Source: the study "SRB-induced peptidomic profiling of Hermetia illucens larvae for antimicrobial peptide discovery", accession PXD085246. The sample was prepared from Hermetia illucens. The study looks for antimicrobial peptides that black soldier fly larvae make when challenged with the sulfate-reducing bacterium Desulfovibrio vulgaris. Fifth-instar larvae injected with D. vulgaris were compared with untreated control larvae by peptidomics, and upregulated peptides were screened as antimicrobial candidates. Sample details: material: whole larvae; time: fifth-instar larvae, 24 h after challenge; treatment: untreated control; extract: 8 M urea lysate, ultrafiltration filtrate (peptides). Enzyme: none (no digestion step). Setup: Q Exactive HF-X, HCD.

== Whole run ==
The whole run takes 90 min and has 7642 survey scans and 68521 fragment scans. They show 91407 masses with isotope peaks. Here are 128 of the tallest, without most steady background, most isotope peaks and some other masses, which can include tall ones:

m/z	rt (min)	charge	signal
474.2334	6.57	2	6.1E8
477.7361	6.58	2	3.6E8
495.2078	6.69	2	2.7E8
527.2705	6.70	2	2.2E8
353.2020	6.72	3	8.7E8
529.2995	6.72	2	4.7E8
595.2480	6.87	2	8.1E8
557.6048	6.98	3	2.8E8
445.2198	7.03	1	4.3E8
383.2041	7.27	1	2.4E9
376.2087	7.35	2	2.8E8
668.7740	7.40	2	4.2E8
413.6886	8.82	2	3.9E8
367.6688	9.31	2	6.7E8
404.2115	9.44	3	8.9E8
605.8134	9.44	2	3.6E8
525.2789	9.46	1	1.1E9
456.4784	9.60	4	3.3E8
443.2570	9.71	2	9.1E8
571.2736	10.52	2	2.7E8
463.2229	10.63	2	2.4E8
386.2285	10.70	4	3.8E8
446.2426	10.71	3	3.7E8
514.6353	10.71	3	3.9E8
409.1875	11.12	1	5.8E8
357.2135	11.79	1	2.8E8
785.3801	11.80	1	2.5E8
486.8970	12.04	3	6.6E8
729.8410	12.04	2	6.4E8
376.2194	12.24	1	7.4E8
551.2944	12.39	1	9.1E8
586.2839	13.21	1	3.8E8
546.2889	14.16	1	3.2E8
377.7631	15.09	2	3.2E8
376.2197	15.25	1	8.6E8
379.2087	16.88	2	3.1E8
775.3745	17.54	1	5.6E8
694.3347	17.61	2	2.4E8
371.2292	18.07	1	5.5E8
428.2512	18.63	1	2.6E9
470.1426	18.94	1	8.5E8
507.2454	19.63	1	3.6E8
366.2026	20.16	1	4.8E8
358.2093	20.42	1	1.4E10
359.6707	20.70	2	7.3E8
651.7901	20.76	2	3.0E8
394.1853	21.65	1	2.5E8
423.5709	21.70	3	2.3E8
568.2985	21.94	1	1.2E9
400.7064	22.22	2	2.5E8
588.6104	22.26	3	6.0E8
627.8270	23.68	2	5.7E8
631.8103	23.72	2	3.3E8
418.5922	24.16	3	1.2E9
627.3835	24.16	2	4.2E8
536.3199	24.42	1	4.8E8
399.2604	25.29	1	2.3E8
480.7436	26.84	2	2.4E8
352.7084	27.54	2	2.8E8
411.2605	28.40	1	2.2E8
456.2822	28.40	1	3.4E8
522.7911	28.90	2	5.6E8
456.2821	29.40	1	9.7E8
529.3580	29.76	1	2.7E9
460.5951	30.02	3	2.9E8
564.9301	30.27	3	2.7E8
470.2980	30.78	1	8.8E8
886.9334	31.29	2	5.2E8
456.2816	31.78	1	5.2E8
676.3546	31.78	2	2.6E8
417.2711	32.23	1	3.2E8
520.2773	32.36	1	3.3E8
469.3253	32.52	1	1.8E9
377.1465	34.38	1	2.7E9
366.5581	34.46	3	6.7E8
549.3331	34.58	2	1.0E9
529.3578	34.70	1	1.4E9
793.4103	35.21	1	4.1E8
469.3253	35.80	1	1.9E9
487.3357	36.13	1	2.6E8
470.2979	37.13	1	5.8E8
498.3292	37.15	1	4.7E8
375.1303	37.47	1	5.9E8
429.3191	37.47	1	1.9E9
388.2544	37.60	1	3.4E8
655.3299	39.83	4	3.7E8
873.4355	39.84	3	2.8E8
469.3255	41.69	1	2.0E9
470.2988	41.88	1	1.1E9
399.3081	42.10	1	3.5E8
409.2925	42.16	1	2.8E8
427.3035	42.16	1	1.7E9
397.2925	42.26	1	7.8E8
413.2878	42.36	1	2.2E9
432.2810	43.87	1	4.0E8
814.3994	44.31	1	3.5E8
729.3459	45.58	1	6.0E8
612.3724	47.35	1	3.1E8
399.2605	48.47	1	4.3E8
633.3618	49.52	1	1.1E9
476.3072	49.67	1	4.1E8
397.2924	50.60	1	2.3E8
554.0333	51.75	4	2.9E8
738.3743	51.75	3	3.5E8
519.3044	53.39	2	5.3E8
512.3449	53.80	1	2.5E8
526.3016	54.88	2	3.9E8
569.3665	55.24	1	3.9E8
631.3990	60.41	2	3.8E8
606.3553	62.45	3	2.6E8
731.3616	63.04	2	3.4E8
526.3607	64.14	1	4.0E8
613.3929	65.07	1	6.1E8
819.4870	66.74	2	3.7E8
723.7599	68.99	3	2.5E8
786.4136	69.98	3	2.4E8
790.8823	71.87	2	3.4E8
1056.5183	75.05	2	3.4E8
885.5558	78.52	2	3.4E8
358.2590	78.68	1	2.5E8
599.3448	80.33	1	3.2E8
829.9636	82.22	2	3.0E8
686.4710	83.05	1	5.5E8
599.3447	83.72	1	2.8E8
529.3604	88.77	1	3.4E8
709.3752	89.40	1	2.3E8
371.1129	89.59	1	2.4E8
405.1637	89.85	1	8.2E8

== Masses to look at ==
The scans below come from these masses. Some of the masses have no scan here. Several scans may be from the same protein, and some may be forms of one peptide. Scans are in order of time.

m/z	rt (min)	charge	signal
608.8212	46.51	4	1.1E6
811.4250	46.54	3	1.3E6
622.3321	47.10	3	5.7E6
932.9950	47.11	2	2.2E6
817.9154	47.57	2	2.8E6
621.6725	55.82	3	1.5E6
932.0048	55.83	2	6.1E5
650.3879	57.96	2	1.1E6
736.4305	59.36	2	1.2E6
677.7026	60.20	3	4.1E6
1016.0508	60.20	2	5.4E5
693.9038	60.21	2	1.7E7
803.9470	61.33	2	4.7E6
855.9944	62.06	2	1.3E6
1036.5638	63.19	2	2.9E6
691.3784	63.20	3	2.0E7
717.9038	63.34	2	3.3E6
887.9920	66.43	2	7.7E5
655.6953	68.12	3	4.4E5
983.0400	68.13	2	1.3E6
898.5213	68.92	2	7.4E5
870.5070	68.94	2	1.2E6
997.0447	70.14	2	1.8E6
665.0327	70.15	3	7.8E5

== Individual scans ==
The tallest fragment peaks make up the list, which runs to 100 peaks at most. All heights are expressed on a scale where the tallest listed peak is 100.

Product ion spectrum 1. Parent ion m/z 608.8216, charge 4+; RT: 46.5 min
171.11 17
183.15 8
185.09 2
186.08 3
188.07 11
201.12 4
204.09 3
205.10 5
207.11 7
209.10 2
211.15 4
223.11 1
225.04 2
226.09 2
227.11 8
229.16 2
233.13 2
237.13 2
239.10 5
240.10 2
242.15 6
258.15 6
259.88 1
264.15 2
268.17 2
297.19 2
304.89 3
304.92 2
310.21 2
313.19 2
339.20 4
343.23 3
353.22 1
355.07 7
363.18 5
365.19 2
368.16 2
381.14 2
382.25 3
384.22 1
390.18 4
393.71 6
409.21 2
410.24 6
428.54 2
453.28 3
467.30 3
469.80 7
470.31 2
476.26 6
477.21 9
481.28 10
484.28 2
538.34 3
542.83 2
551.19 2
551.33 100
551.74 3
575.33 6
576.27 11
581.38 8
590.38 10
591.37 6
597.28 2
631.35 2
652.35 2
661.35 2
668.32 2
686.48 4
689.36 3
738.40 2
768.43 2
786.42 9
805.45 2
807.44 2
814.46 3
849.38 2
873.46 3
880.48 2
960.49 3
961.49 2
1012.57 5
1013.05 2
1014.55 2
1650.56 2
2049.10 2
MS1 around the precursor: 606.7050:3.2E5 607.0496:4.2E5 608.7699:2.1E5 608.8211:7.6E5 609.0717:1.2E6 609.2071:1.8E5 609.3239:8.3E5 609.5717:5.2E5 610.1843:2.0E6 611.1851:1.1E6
Identified fragments:
  227.11 y2 +AH
  390.18 y3 +Y
  477.21 y4 +S
  576.27 y5 +V
  689.36 y6 +I
  786.42 y7 +P
  393.71 y7++
  873.46 y8 +S
  960.49 y9 +S
  171.11 b2 +VA
  242.15 b3 +A
  880.48 b9
  209.10 y2-H2O
  1013.05 b20-H2O++
Likeliest peptide: VAAYPGHAIVKTTYSSPIVSYAH, near certain, 99%
From: a variant or close relative of Cuticle protein (HERILL_LOCUS7065, A0A7R8YT47)

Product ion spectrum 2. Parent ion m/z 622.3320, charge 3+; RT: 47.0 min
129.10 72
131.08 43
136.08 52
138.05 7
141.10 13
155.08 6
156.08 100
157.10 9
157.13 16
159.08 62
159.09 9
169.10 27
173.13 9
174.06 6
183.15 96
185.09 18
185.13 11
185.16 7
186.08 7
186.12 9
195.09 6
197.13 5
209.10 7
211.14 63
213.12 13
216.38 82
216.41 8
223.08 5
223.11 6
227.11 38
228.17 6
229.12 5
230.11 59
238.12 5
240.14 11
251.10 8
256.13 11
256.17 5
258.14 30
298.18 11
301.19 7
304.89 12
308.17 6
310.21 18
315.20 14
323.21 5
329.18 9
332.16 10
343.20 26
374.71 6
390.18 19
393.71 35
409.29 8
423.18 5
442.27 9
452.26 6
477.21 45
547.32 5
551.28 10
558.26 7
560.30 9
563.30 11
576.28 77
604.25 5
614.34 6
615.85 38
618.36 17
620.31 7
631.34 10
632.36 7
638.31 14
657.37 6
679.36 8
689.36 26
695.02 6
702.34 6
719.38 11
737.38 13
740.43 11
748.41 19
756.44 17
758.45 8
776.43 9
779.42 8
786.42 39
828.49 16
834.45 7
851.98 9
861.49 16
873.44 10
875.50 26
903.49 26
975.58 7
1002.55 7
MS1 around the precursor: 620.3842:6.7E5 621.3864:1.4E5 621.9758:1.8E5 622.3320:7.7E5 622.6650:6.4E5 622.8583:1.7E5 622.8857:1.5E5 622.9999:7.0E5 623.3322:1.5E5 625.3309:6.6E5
Identified fragments:
  156.08 y1 +H
  227.11 y2 +A
  390.18 y3 +Y
  477.21 y4 +S
  576.28 y5 +V
  689.36 y6 +I
  786.42 y7 +P
  393.71 y7++
  873.44 y8 +S
  159.08 b2 +SA
  230.11 b3 +A
  343.20 b4 +I
  442.27 b5 +V
  758.45 b8 +KTS
  209.10 y2-H2O
  558.26 y5-H2O
  740.43 b8-H2O
  903.49 b9-H2O
  131.08 a2
  315.20 a4
  238.12 internal ASP-H2O
  256.13 internal ASP
  256.17 internal AAI
  298.18 internal SPI
  310.21 internal PIV
  631.34 internal PIVSYA
  136.08 Y immonium
Likeliest peptide: SAAIVKTSYASPIVSYAH, near certain, 99%
From: a variant or close relative of Cuticle protein (HERILL_LOCUS7065, A0A7R8YT47)

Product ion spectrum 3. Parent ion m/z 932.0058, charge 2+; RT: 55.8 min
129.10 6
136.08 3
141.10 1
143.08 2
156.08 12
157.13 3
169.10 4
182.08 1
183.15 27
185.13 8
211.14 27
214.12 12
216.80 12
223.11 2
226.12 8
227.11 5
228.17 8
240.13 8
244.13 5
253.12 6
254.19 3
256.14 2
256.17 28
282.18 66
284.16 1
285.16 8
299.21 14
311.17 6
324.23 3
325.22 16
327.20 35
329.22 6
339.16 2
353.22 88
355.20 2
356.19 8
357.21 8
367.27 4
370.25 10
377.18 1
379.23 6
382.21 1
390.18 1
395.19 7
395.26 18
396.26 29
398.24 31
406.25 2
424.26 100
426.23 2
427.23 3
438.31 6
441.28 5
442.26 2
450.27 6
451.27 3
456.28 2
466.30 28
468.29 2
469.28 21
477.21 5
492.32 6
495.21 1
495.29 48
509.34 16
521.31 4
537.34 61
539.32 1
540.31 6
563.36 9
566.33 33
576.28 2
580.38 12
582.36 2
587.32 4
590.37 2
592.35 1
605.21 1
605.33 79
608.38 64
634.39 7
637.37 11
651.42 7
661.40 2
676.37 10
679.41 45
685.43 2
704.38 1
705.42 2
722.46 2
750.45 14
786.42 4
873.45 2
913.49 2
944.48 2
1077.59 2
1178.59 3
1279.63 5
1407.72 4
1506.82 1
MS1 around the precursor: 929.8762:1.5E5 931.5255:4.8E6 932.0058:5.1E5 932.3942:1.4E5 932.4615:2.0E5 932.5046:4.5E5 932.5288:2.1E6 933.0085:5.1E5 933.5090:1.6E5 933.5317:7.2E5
Identified fragments:
  156.08 y1 +H
  227.11 y2 +A
  390.18 y3 +Y
  477.21 y4 +S
  576.28 y5 +V
  786.42 y7 +PI
  873.45 y8 +S
  944.48 y9 +A
  1178.59 y11 +SF
  1279.63 y12 +T
  1407.72 y13 +K
  704.38 y13++
  1506.82 y14 +V
  244.13 b3 +ATA
  357.21 b4 +I
  456.28 b5 +V
  685.43 b7 +KT
  1077.59 b11
  226.12 b3-H2O
  451.27 b9-H2O++
  329.22 a4
  136.08 Y immonium
Likeliest peptide: ATAIVKTSFASPIVSYAH, very likely, 90%
From: a variant or close relative of Cuticle protein (HERILL_LOCUS7065, A0A7R8YT47)

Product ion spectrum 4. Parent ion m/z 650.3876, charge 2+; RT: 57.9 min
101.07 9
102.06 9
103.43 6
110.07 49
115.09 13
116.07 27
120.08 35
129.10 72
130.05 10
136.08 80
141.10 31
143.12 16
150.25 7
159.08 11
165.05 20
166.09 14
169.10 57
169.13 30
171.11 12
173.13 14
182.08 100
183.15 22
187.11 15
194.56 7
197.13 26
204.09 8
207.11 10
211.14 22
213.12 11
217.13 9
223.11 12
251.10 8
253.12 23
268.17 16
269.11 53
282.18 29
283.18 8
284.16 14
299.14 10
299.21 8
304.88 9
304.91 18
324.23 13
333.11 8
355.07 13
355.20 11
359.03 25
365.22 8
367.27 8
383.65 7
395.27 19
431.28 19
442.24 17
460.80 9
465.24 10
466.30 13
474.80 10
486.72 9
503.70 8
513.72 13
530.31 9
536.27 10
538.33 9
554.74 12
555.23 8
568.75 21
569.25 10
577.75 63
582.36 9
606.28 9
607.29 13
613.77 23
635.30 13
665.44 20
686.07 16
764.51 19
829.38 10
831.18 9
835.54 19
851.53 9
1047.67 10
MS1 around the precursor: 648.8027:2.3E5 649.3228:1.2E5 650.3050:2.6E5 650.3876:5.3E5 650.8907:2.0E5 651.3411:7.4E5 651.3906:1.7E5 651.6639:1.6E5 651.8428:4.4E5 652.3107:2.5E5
Identified fragments:
  182.08 y1 +Y
  269.11 y2 +S
  465.24 y4 +PV
  536.27 y5 +A
  169.10 b2 +AP
  282.18 b3 +L
  395.27 b4 +L
  466.30 b5 +A
  665.44 b7 +KA
  764.51 b8 +V
  835.54 b9 +A
  251.10 y2-H2O
  141.10 a2
  367.27 a4
  268.17 internal VAP
  284.16 internal PVS
  299.21 internal KAV
  324.23 internal PLL
  355.20 internal APVS
  136.08 Y immonium
Likeliest peptide: APLLAKAVAPVSY, near certain, 99%
From: a variant or close relative of Cuticle protein (HERILL_LOCUS7065, A0A7R8YT47)

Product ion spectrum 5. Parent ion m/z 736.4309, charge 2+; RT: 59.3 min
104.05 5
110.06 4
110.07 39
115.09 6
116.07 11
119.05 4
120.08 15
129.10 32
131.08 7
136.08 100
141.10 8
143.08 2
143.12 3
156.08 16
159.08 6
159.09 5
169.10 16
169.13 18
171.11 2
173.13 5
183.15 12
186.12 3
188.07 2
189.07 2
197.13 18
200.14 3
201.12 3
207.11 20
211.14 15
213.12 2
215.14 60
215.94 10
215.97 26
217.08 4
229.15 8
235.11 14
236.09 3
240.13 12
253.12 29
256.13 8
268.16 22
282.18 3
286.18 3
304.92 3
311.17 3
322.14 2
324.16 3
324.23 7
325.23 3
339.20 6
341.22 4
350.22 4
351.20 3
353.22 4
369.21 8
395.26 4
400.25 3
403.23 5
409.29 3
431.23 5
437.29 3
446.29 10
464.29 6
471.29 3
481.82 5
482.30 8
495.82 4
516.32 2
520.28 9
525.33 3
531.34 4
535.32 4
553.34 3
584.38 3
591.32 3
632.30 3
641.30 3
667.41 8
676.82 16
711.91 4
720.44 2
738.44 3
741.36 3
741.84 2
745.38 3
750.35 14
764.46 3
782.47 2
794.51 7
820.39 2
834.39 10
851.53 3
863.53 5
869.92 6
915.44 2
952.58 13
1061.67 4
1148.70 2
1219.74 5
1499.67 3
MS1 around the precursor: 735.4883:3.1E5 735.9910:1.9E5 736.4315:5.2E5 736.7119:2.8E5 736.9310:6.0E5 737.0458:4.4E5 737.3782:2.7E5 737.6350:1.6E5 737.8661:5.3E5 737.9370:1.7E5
Identified fragments:
  253.12 y2 +YA
  324.16 y3 +A
  520.28 y5 +PV
  591.32 y6 +A
  159.08 b2 +SA
  256.13 b3 +P
  369.21 b4 +L
  482.30 b5 +I
  553.34 b6 +A
  341.22 b7++ +K
  782.47 b8 +T
  952.58 b10 +VA
  525.33 b11++ +P
  1148.70 b12 +V
  1219.74 b13 +A
  235.11 y2-H2O
  351.20 b4-H2O
  464.29 b5-H2O
  535.32 b6-H2O
  764.46 b8-H2O
  863.53 b9-H2O
  516.32 b11-H2O++
  131.08 a2
  268.16 internal VAP
  282.18 internal APL
  324.23 internal PLI
  339.20 internal APVA
  395.26 internal APLI
  400.25 internal AKTV
  431.23 internal PVAY
  136.08 Y immonium
Likeliest peptide: SAPLIAKTVAPVAYA, near certain, 99%
From: a variant or close relative of Cuticle protein (HERILL_LOCUS7065, A0A7R8YT47)

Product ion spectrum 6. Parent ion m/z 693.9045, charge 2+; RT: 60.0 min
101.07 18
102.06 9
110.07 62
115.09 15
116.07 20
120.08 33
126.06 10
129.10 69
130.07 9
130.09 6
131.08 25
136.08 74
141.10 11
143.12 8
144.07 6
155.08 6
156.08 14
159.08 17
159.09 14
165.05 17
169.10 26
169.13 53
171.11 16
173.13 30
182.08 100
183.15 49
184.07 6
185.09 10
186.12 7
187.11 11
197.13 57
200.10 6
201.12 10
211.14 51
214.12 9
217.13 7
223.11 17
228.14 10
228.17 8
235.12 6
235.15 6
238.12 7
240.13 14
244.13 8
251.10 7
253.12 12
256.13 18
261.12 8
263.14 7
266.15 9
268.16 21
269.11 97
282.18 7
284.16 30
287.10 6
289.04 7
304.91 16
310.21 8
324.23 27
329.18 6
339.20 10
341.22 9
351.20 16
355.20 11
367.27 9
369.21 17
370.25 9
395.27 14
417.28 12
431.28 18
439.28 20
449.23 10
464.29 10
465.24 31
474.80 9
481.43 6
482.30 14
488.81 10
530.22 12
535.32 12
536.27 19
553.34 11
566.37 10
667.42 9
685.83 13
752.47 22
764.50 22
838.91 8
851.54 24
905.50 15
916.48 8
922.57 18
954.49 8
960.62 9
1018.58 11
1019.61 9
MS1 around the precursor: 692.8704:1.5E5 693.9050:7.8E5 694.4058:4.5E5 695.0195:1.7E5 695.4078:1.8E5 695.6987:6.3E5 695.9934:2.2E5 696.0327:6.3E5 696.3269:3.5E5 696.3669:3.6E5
Against scan 4, this peptide measures about 87.03 Da heavier. The peaks in common include scan 4's y1, y2, y4 and y5. Moved by the same mass: that scan's b2 to 256.13 (b3 here), b3 to 369.21 (b4 here), b4 to 482.30 (b5 here), b5 to 553.34 (b6 here), b7 to 752.47 (b8 here).
Identified fragments:
  182.08 y1 +Y
  269.11 y2 +S
  465.24 y4 +PV
  536.27 y5 +A
  159.08 b2 +SA
  256.13 b3 +P
  369.21 b4 +L
  482.30 b5 +L
  553.34 b6 +A
  341.22 b7++ +K
  752.47 b8 +A
  851.54 b9 +V
  922.57 b10 +A
  251.10 y2-H2O
  238.12 b3-H2O
  351.20 b4-H2O
  464.29 b5-H2O
  535.32 b6-H2O
  131.08 a2
  228.14 a3
  266.15 internal PVS-H2O
  268.16 internal VAP
  282.18 internal APL
  284.16 internal PVS
  324.23 internal PLL
  339.20 internal AVAP
  355.20 internal APVS
  370.25 internal AKAV
  395.27 internal APLL
  136.08 Y immonium
Likeliest peptide: SAPLLAKAVAPVSY, near certain, 99%
From: a variant or close relative of Cuticle protein (HERILL_LOCUS7065, A0A7R8YT47)

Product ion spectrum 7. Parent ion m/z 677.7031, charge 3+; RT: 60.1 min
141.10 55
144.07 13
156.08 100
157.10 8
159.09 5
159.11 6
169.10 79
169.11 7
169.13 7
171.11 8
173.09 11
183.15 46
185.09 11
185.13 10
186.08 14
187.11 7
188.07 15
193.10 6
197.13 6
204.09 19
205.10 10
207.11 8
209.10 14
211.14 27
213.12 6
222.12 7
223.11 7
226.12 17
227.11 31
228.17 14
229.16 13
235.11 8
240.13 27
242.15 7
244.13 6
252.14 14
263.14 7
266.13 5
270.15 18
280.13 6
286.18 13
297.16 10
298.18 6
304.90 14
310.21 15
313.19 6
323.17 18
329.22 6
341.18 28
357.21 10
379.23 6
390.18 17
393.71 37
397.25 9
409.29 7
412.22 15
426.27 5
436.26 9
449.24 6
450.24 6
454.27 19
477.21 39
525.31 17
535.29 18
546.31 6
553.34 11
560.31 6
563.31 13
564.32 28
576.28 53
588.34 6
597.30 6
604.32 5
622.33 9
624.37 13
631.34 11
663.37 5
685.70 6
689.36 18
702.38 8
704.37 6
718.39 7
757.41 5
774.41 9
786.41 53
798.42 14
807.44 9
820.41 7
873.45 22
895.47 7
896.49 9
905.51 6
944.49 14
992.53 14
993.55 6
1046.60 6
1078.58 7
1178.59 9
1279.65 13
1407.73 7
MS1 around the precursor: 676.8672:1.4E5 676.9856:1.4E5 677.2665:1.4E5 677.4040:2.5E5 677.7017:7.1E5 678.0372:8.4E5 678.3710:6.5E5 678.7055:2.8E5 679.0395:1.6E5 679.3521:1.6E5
Against scan 3, this peptide measures about 168.09 Da heavier. Shared peaks include that scan's y5, y7, y8, y9, y11, y12, y13 and y13++. Moved by the same mass: that scan's b3 to 412.22 (b5 here), b4 to 525.31 (b6 here), b5 to 624.37 (b7 here).
Identified fragments:
  156.08 y1 +H
  227.11 y2 +A
  390.18 y3 +Y
  477.21 y4 +S
  576.28 y5 +V
  689.36 y6 +I
  786.41 y7 +P
  393.71 y7++
  873.45 y8 +S
  944.49 y9 +A
  1178.59 y11 +SF
  1279.65 y12 +T
  1407.73 y13 +K
  704.37 y13++
  896.49 y17++
  169.10 b2 +AP
  240.13 b3 +A
  341.18 b4 +T
  412.22 b5 +A
  525.31 b6 +I
  624.37 b7 +V
  209.10 y2-H2O
  222.12 b3-H2O
  323.17 b4-H2O
  141.10 a2
  313.19 a4
  157.10 internal SP-CO
  159.11 internal VS-CO
  173.09 internal AT
  183.15 internal PI-CO
  185.09 internal SP
  185.13 internal AI
  187.11 internal VS
  207.11 internal SF-CO
  211.14 internal PI
  226.12 internal ATA-H2O
  228.17 internal VK
  235.11 internal SF
  244.13 internal ATA
  252.14 internal PAT-H2O
  270.15 internal PAT
  286.18 internal TAI
  298.18 internal SPI
  310.21 internal PIV
  357.21 internal ATAI
  454.27 internal PATAI
  553.34 internal PATAIV
  560.31 internal PIVSY
Likeliest peptide: APATAIVKTSFASPIVSYAH, near certain, 99%
From: a variant or close relative of Cuticle protein (HERILL_LOCUS7065, A0A7R8YT47)

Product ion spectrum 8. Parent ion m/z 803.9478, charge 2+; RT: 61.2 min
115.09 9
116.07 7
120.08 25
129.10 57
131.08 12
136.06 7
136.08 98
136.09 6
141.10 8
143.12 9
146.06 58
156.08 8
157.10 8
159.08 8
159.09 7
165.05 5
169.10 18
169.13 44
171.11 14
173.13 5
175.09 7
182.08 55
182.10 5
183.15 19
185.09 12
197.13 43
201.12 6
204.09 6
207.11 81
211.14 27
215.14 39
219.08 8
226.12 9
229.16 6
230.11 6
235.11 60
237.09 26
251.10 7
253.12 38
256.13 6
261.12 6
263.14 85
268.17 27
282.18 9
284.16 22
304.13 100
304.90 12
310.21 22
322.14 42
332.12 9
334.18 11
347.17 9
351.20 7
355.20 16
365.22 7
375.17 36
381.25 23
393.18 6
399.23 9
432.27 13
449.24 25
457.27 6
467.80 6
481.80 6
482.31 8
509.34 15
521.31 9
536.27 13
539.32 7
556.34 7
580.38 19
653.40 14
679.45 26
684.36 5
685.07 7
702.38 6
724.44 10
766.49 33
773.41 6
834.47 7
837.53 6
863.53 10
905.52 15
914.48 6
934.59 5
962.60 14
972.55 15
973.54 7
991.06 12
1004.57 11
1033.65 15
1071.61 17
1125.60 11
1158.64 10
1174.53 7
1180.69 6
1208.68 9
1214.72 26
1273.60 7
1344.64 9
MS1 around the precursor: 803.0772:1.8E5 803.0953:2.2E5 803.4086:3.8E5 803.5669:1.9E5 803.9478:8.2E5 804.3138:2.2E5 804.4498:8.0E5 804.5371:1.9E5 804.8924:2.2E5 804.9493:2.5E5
Identified fragments:
  182.08 y1 +Y
  253.12 y2 +A
  449.24 y4 +PV
  536.27 y5 +S
  834.47 y8 +KAV
  905.52 y9 +A
  1004.57 y10 +V
  1214.72 y12 +PL
  235.11 b2 +AY
  322.14 b3 +S
  393.18 b4 +A
  702.38 b7 +PLV
  773.41 b8 +A
  972.55 b10 +KA
  1071.61 b11 +V
  1158.64 b12 +S
  334.18 y3-H2O
  304.13 b3-H2O
  375.17 b4-H2O
  684.36 b7-H2O
  207.11 a2
  268.17 internal PVA
  282.18 internal APL
  284.16 internal VSP
  310.21 internal PLV
  355.20 internal AVSP
  381.25 internal APLV
  509.34 internal PLVAK
  580.38 internal PLVAKA
  136.08 Y immonium
Likeliest peptide: AYSAPLVAKAVSPVAY, near certain, 99%
From: a variant or close relative of Cuticle protein (HERILL_LOCUS7065, A0A7R8YT47)

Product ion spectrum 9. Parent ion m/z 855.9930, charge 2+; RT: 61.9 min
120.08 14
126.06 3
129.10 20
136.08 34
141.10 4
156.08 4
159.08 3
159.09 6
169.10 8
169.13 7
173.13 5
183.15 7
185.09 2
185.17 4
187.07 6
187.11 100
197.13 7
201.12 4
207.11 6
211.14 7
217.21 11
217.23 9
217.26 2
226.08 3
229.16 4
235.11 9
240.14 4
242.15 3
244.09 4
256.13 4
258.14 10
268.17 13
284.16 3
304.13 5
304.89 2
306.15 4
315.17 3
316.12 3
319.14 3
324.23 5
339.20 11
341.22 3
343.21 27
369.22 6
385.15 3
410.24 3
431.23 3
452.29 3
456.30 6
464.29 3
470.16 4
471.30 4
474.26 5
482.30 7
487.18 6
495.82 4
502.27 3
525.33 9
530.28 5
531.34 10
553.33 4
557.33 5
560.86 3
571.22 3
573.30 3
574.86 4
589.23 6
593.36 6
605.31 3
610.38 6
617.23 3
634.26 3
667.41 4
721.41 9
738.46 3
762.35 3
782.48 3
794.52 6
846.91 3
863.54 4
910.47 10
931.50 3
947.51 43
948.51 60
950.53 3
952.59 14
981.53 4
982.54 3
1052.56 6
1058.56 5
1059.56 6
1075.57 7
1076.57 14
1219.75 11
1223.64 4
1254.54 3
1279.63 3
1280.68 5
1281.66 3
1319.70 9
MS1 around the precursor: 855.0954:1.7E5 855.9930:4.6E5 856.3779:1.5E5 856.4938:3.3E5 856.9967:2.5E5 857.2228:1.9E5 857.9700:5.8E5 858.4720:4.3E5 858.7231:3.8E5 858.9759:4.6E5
Compared with scan 5, this peptide measures about 239.12 Da heavier. Shared peaks include scan 5's b3, b4, b5, b6, b8, b10, b11++ and b13.
Identified fragments:
  187.11 y2 +PA
  258.14 y3 +A
  159.08 b2 +SA
  256.13 b3 +P
  369.22 b4 +L
  482.30 b5 +I
  553.33 b6 +A
  782.48 b8 +KT
  952.59 b10 +VA
  525.33 b11++ +P
  574.86 b12++ +V
  1219.75 b13 +A
  610.38 b13++
  169.10 y2-H2O
  240.14 y3-H2O
  464.29 b5-H2O
  863.54 b9-H2O
  341.22 a4
  268.17 internal VAP
  306.15 internal AYA
  324.23 internal PLI
  339.20 internal APVA
  431.23 internal PVAY
  502.27 internal PVAYA
  136.08 Y immonium
Likeliest peptide: SAPLIAKTVAPVAYAAPA, near certain, 99%
From: a variant or close relative of Cuticle protein (HERILL_LOCUS7065, A0A7R8YT47)

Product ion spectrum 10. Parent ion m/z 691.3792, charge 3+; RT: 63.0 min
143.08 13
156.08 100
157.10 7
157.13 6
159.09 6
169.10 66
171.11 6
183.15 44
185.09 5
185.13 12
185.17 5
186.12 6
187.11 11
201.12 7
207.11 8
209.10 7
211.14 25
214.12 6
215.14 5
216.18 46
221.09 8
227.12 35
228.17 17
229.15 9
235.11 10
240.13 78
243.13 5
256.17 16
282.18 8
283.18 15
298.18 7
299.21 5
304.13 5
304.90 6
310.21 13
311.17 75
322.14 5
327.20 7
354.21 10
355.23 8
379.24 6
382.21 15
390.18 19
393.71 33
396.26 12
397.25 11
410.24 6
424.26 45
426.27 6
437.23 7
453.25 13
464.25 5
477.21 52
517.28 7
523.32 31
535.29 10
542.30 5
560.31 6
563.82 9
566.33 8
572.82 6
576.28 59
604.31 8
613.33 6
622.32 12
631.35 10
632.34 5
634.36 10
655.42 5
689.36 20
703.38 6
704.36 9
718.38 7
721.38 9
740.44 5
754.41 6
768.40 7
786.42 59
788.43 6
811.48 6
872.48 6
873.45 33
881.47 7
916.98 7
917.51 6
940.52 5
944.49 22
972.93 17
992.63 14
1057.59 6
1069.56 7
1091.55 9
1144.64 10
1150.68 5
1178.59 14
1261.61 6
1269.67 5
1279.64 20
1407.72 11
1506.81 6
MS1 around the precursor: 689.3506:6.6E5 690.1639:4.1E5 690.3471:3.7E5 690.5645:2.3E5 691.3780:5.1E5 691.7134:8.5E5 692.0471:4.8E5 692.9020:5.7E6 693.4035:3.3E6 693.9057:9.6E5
Identified fragments:
  156.08 y1 +H
  227.12 y2 +A
  390.18 y3 +Y
  477.21 y4 +S
  576.28 y5 +V
  689.36 y6 +I
  786.42 y7 +P
  393.71 y7++
  873.45 y8 +S
  437.23 y8++
  944.49 y9 +A
  1091.55 y10 +F
  1178.59 y11 +S
  1279.64 y12 +T
  1407.72 y13 +K
  704.36 y13++
  1506.81 y14 +V
  881.47 y17++ +AAI
  916.98 y18++ +A
  143.08 b2 +AA
  240.13 b3 +P
  311.17 b4 +A
  382.21 b5 +A
  453.25 b6 +A
  566.33 b7 +I
  397.25 b9++ +VK
  209.10 y2-H2O
  768.40 y7-H2O
  1261.61 y12-H2O
  872.48 y17-H2O++
  1269.67 b14-NH3
  283.18 a4
  354.21 a5
  157.10 internal SP-CO
  157.13 internal AI-CO
  169.10 internal AP
  183.15 internal PI-CO
  185.09 internal SP
  185.13 internal AI
  187.11 internal VS
  207.11 internal SF-CO
  211.14 internal PI
  214.12 internal AAA
  228.17 internal VK
  235.11 internal SF
  256.17 internal AAI
  298.18 internal SPI
  304.13 internal SYA-H2O
  310.21 internal PIV
  322.14 internal SYA
  327.20 internal AAAI
  355.23 internal AAIV
  424.26 internal PAAAI
  464.25 internal KTSF
  523.32 internal PAAAIV
  560.31 internal PIVSY
  631.35 internal PIVSYA
Likeliest peptide: AAPAAAIVKTSFASPIVSYAH, near certain, 99%
From: a variant or close relative of Cuticle protein (HERILL_LOCUS7065, A0A7R8YT47)

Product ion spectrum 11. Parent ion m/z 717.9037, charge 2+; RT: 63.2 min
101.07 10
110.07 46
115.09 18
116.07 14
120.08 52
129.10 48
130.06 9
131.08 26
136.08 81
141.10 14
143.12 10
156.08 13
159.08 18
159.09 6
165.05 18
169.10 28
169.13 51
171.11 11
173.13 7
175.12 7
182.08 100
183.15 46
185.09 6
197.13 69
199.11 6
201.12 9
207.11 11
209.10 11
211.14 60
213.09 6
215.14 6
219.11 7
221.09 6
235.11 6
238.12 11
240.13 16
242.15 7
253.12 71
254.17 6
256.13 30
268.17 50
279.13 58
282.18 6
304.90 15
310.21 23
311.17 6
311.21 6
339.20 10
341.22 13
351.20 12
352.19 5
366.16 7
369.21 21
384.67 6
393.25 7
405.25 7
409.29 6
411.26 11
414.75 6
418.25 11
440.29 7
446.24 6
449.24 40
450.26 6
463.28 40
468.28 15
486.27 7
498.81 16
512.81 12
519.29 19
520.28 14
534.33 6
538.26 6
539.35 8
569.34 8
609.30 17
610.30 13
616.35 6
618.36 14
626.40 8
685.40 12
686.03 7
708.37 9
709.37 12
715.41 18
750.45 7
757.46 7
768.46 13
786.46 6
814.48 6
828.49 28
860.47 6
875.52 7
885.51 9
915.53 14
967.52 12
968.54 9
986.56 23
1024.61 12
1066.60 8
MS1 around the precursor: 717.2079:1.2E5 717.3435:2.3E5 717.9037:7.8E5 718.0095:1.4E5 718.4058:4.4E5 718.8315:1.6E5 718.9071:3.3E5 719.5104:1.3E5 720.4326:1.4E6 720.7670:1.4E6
Identified fragments:
  182.08 y1 +Y
  253.12 y2 +A
  449.24 y4 +PV
  520.28 y5 +A
  967.52 y9
  1066.60 y10 +V
  159.08 b2 +SA
  256.13 b3 +P
  369.21 b4 +L
  468.28 b5 +V
  569.34 b6 +T
  768.46 b8 +KA
  915.53 b9 +F
  986.56 b10 +A
  235.11 y2-H2O
  238.12 b3-H2O
  351.20 b4-H2O
  750.45 b8-H2O
  968.54 b10-H2O
  618.36 b13-H2O++
  131.08 a2
  341.22 a4
  440.29 a5
  268.17 internal APV
  282.18 internal APL
  310.21 internal PLV
  339.20 internal APVA
  411.26 internal PLVT
  418.25 internal KAFA
  539.35 internal PLVTK
  120.08 F immonium
  136.08 Y immonium
Likeliest peptide: SAPLVTKAFAPVAY, near certain, 99%
From: a variant or close relative of Cuticle protein (HERILL_LOCUS7065, A0A7R8YT47)

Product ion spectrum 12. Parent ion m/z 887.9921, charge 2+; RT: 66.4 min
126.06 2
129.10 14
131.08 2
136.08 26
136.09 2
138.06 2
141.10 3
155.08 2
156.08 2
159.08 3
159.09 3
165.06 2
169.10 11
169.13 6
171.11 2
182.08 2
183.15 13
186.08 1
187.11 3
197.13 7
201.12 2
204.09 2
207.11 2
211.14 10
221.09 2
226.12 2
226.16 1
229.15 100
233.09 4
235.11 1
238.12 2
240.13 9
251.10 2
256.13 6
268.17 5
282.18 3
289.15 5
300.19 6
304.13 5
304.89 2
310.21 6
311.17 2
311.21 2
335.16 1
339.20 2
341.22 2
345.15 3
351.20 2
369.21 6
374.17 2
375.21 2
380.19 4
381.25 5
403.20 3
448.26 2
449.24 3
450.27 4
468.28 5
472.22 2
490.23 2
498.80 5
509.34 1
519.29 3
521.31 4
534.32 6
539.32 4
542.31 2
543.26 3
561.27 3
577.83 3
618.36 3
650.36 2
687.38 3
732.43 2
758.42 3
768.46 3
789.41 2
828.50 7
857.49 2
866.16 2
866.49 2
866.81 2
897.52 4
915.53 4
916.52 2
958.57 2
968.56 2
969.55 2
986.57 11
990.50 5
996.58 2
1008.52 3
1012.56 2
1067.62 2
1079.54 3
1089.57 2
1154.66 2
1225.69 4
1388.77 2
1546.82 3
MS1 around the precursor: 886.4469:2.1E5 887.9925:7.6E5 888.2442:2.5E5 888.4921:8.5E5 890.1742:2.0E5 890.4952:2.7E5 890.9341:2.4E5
Identified fragments:
  229.15 y2 +PL
  300.19 y3 +A
  789.41 y8
  159.08 b2 +SA
  256.13 b3 +P
  369.21 b4 +I
  468.28 b5 +V
  539.32 b6 +A
  768.46 b8 +KT
  915.53 b9 +F
  986.57 b10 +A
  542.31 b11++ +P
  1154.66 b12 +A
  577.83 b12++
  1225.69 b13 +A
  1388.77 b14 +Y
  1546.82 b16 +SA
  211.14 y2-H2O
  282.18 y3-H2O
  238.12 b3-H2O
  351.20 b4-H2O
  450.27 b5-H2O
  521.31 b6-H2O
  897.52 b9-H2O
  968.56 b10-H2O
  969.55 b10-NH3
  131.08 a2
  341.22 a4
  958.57 a10
  141.10 internal AP-CO
  169.10 internal AP
  171.11 internal VA
  207.11 internal AY-CO
  233.09 internal YS-H2O
  235.11 internal AY
  240.13 internal APA
  251.10 internal YS
  310.21 internal PIV
  311.17 internal APAA
  381.25 internal APIV
  403.20 internal PAAY
  448.26 internal AKTF
  490.23 internal PAAYS
  509.34 internal PIVAK
  561.27 internal PAAYSA
  136.08 Y immonium
Likeliest peptide: SAPIVAKTFAPAAYSAPL, near certain, 99%
From: a variant or close relative of Cuticle protein (HERILL_LOCUS7065, A0A7R8YT47)

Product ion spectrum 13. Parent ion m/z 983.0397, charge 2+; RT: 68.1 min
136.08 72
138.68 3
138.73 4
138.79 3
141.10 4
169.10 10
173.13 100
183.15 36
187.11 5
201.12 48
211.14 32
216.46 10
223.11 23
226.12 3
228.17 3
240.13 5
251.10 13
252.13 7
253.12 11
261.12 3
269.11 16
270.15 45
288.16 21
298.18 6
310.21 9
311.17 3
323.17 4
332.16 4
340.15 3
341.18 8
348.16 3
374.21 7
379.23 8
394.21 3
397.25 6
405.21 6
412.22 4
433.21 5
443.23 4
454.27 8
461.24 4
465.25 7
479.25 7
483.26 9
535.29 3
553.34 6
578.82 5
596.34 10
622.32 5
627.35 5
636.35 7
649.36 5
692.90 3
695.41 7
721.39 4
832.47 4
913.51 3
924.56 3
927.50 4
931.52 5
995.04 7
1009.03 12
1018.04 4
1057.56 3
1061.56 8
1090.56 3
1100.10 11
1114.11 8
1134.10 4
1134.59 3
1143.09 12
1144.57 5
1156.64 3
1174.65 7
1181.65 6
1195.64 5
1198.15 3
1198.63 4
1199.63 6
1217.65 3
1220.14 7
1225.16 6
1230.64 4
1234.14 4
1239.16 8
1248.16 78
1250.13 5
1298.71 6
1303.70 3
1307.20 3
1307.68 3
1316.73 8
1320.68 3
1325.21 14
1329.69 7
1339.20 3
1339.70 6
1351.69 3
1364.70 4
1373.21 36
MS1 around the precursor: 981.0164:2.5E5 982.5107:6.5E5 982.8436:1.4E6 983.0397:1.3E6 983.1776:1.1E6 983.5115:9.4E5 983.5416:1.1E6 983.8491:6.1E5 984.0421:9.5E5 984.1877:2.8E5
Identified fragments:
  253.12 y2 +YA
  340.15 y3 +S
  649.36 y6 +PIV
  240.13 b3 +AAP
  311.17 b4 +A
  412.22 b5 +T
  483.26 b6 +A
  596.34 b7 +I
  695.41 b8 +V
  1316.73 b14
  394.21 b5-H2O
  465.25 b6-H2O
  454.27 b10-NH3++
  1298.71 b14-H2O
  136.08 Y immonium
Likeliest peptide: AAPATAIVKTSFASPIVSYA, near certain, 99%
From: a variant or close relative of Cuticle protein (HERILL_LOCUS7065, A0A7R8YT47)

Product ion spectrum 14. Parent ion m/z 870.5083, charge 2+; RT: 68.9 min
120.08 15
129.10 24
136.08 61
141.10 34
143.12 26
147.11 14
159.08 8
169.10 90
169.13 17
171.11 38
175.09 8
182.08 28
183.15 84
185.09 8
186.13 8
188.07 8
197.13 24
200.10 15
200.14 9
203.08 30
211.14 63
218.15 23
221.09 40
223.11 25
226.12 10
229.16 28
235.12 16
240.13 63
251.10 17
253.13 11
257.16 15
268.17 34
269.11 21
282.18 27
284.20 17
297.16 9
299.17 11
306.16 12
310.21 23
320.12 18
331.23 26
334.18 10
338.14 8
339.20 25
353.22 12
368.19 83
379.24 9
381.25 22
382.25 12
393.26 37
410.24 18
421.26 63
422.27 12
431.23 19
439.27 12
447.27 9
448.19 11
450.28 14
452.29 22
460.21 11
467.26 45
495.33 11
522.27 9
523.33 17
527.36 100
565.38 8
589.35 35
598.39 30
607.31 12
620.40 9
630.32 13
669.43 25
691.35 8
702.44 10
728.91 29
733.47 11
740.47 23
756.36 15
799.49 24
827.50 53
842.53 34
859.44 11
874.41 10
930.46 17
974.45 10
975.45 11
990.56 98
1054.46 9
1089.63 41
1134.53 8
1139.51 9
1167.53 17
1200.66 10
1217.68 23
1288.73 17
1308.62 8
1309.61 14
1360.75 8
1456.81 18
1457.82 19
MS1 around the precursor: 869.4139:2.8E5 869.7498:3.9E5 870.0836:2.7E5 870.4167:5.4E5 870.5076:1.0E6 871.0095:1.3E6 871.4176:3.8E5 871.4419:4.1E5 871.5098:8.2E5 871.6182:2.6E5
Identified fragments:
  147.11 y1 +K
  218.15 y2 +A
  331.23 y3 +L
  527.36 y5 +PV
  598.39 y6 +A
  669.43 y7 +A
  740.47 y8 +A
  827.50 y9 +S
  990.56 y10 +Y
  1089.63 y11 +V
  1217.68 y12 +Q
  1288.73 y13 +A
  1456.81 y15 +PA
  728.91 y15++
  171.11 b2 +GL
  284.20 b3 +L
  381.25 b4 +P
  452.29 b5 +A
  129.10 y1-H2O
  200.14 y2-H2O
  1200.66 y12-NH3
  143.12 a2
  240.13 internal PAA
  268.17 internal APV
  282.18 internal LPA
  310.21 internal PVL
  339.20 internal AAPV
  353.22 internal LPAA
  368.19 internal PAAQ
  467.26 internal PAAQV
  630.32 internal PAAQVY
  136.08 Y immonium
  1457.82 y15 13C
Likeliest peptide: GLLPAAQVYSAAAPVLAK, near certain, 99%
From: a variant or close relative of Cuticle protein (HERILL_LOCUS7065, A0A7R8YT47)

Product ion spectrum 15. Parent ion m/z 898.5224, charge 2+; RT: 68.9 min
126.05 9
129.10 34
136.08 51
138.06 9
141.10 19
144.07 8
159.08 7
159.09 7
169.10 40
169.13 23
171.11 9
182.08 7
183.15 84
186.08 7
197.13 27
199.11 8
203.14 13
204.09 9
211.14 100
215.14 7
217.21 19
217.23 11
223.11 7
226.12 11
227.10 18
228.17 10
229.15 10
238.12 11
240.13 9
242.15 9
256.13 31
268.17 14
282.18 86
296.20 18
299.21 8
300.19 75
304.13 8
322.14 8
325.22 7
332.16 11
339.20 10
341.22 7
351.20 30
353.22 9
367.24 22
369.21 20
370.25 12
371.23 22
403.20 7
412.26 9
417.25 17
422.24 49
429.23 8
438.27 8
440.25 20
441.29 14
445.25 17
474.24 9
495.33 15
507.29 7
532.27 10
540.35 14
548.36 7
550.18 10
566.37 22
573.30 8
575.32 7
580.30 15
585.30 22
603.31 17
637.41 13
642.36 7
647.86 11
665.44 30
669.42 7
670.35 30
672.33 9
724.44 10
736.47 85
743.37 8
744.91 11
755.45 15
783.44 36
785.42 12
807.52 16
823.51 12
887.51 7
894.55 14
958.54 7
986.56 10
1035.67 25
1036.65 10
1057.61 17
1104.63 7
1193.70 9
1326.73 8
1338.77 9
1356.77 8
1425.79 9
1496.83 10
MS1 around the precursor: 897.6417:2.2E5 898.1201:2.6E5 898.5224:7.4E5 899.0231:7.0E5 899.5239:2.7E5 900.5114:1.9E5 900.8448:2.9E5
Identified fragments:
  203.14 y2 +LA
  300.19 y3 +P
  371.23 y4 +A
  669.42 y7 +KAV
  1035.67 y11
  1193.70 y13 +SA
  1356.77 y14 +Y
  159.08 b2 +SA
  256.13 b3 +P
  369.21 b4 +L
  440.25 b5 +A
  603.31 b6 +Y
  1326.73 b14
  1425.79 b15 +V
  1496.83 b16 +A
  282.18 y3-H2O
  353.22 y4-H2O
  1338.77 y14-H2O
  238.12 b3-H2O
  351.20 b4-H2O
  422.24 b5-H2O
  585.30 b6-H2O
  672.33 b7-H2O
  743.37 b8-H2O
  341.22 a4
  412.26 a5
  575.32 a6
  242.15 internal AVA
  268.17 internal APV
  296.20 internal PVV
  299.21 internal VAK
  304.13 internal AYS-H2O
  322.14 internal AYS
  339.20 internal AVAP
  367.24 internal APVV
  445.25 internal PLAY
  495.33 internal PVVAK
  532.27 internal PLAYS
  566.37 internal PVVAKA
  136.08 Y immonium
Likeliest peptide: SAPLAYSAPVVAKAVAPLA, near certain, 99%
From: a variant or close relative of Cuticle protein (HERILL_LOCUS7065, A0A7R8YT47)

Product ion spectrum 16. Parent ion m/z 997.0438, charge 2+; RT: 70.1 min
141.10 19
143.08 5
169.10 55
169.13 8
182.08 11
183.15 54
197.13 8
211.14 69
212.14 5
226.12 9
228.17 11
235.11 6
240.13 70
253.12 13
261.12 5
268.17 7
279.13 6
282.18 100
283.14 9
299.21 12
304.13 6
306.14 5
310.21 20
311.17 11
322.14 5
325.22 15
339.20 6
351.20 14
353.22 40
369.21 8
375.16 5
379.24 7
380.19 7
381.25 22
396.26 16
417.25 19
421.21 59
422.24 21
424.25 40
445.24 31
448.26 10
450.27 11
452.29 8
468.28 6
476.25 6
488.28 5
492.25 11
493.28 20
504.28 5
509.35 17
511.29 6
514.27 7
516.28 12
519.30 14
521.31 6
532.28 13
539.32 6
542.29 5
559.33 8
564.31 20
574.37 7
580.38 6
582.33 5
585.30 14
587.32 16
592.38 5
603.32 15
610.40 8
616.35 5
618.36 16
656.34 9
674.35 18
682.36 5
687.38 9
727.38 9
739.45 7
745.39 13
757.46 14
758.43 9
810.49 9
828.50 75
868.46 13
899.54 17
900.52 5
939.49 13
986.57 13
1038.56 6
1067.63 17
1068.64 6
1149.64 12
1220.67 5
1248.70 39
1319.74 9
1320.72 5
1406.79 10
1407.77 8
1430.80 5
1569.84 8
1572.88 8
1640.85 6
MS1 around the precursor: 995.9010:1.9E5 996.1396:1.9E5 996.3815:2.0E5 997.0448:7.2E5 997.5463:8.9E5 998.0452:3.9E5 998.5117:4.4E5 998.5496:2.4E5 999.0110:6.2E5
Identified fragments:
  182.08 y1 +Y
  253.12 y2 +A
  421.21 y4 +PA
  492.25 y5 +A
  868.46 y8 +KTF
  939.49 y9 +A
  1038.56 y10 +V
  1248.70 y12 +PI
  1319.74 y13 +A
  1569.84 y15 +YS
  1640.85 y16 +A
  143.08 b2 +AA
  240.13 b3 +P
  353.22 b4 +L
  424.25 b5 +A
  587.32 b6 +Y
  674.35 b7 +S
  745.39 b8 +A
  1572.88 b16
  235.11 y2-H2O
  306.14 y3-H2O
  616.35 y12-NH3++
  656.34 b7-H2O
  727.38 b8-H2O
  618.36 b13-H2O++
  325.22 a4
  396.26 a5
  282.18 internal APL
  299.21 internal VAK
  304.13 internal AYS-H2O
  310.21 internal PIV
  311.17 internal APAA
  322.14 internal AYS
  369.21 internal SAPI
  381.25 internal APIV
  445.24 internal PLAY
  448.26 internal AKTF
  509.35 internal PIVAK
  532.28 internal PLAYS
  603.32 internal PLAYSA
  610.40 internal PIVAKT
Likeliest peptide: AAPLAYSAPIVAKTFAPAAY, near certain, 99%
From: a variant or close relative of Cuticle protein (HERILL_LOCUS7065, A0A7R8YT47)

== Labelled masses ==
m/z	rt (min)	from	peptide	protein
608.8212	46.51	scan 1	VAAYPGHAIVKTTYSSPIVSYAH	a variant or close relative of Cuticle protein (A0A7R8YT47)
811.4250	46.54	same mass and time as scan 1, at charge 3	VAAYPGHAIVKTTYSSPIVSYAH	a variant or close relative of Cuticle protein (A0A7R8YT47)
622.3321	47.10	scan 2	SAAIVKTSYASPIVSYAH	a variant or close relative of Cuticle protein (A0A7R8YT47)
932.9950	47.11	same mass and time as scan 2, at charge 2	SAAIVKTSYASPIVSYAH	a variant or close relative of Cuticle protein (A0A7R8YT47)
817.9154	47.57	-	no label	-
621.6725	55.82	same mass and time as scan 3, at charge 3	ATAIVKTSFASPIVSYAH	a variant or close relative of Cuticle protein (A0A7R8YT47)
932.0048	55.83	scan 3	ATAIVKTSFASPIVSYAH	a variant or close relative of Cuticle protein (A0A7R8YT47)
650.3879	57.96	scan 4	APLLAKAVAPVSY	a variant or close relative of Cuticle protein (A0A7R8YT47)
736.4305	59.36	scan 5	SAPLIAKTVAPVAYA	a variant or close relative of Cuticle protein (A0A7R8YT47)
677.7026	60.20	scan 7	APATAIVKTSFASPIVSYAH	a variant or close relative of Cuticle protein (A0A7R8YT47)
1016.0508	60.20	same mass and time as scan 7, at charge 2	APATAIVKTSFASPIVSYAH	a variant or close relative of Cuticle protein (A0A7R8YT47)
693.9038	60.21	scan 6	SAPLLAKAVAPVSY	a variant or close relative of Cuticle protein (A0A7R8YT47)
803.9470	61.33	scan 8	AYSAPLVAKAVSPVAY	a variant or close relative of Cuticle protein (A0A7R8YT47)
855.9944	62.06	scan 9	SAPLIAKTVAPVAYAAPA	a variant or close relative of Cuticle protein (A0A7R8YT47)
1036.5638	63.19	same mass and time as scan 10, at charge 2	AAPAAAIVKTSFASPIVSYAH	a variant or close relative of Cuticle protein (A0A7R8YT47)
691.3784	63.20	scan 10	AAPAAAIVKTSFASPIVSYAH	a variant or close relative of Cuticle protein (A0A7R8YT47)
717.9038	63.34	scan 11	SAPLVTKAFAPVAY	a variant or close relative of Cuticle protein (A0A7R8YT47)
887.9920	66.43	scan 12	SAPIVAKTFAPAAYSAPL	a variant or close relative of Cuticle protein (A0A7R8YT47)
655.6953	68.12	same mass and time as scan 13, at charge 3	AAPATAIVKTSFASPIVSYA	a variant or close relative of Cuticle protein (A0A7R8YT47)
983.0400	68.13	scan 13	AAPATAIVKTSFASPIVSYA	a variant or close relative of Cuticle protein (A0A7R8YT47)
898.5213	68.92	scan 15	SAPLAYSAPVVAKAVAPLA	a variant or close relative of Cuticle protein (A0A7R8YT47)
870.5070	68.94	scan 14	GLLPAAQVYSAAAPVLAK	a variant or close relative of Cuticle protein (A0A7R8YT47)
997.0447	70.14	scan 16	AAPLAYSAPIVAKTFAPAAY	a variant or close relative of Cuticle protein (A0A7R8YT47)
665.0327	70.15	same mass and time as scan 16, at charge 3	AAPLAYSAPIVAKTFAPAAY	a variant or close relative of Cuticle protein (A0A7R8YT47)

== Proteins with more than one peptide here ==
- Scans 1, 2, 3, 4, 5, 6, 7, 8, 9, 10, 11, 12, 13, 14, 15 and 16: 16 peptides of Cuticle protein (HERILL_LOCUS7065, A0A7R8YT47) or of its close relatives.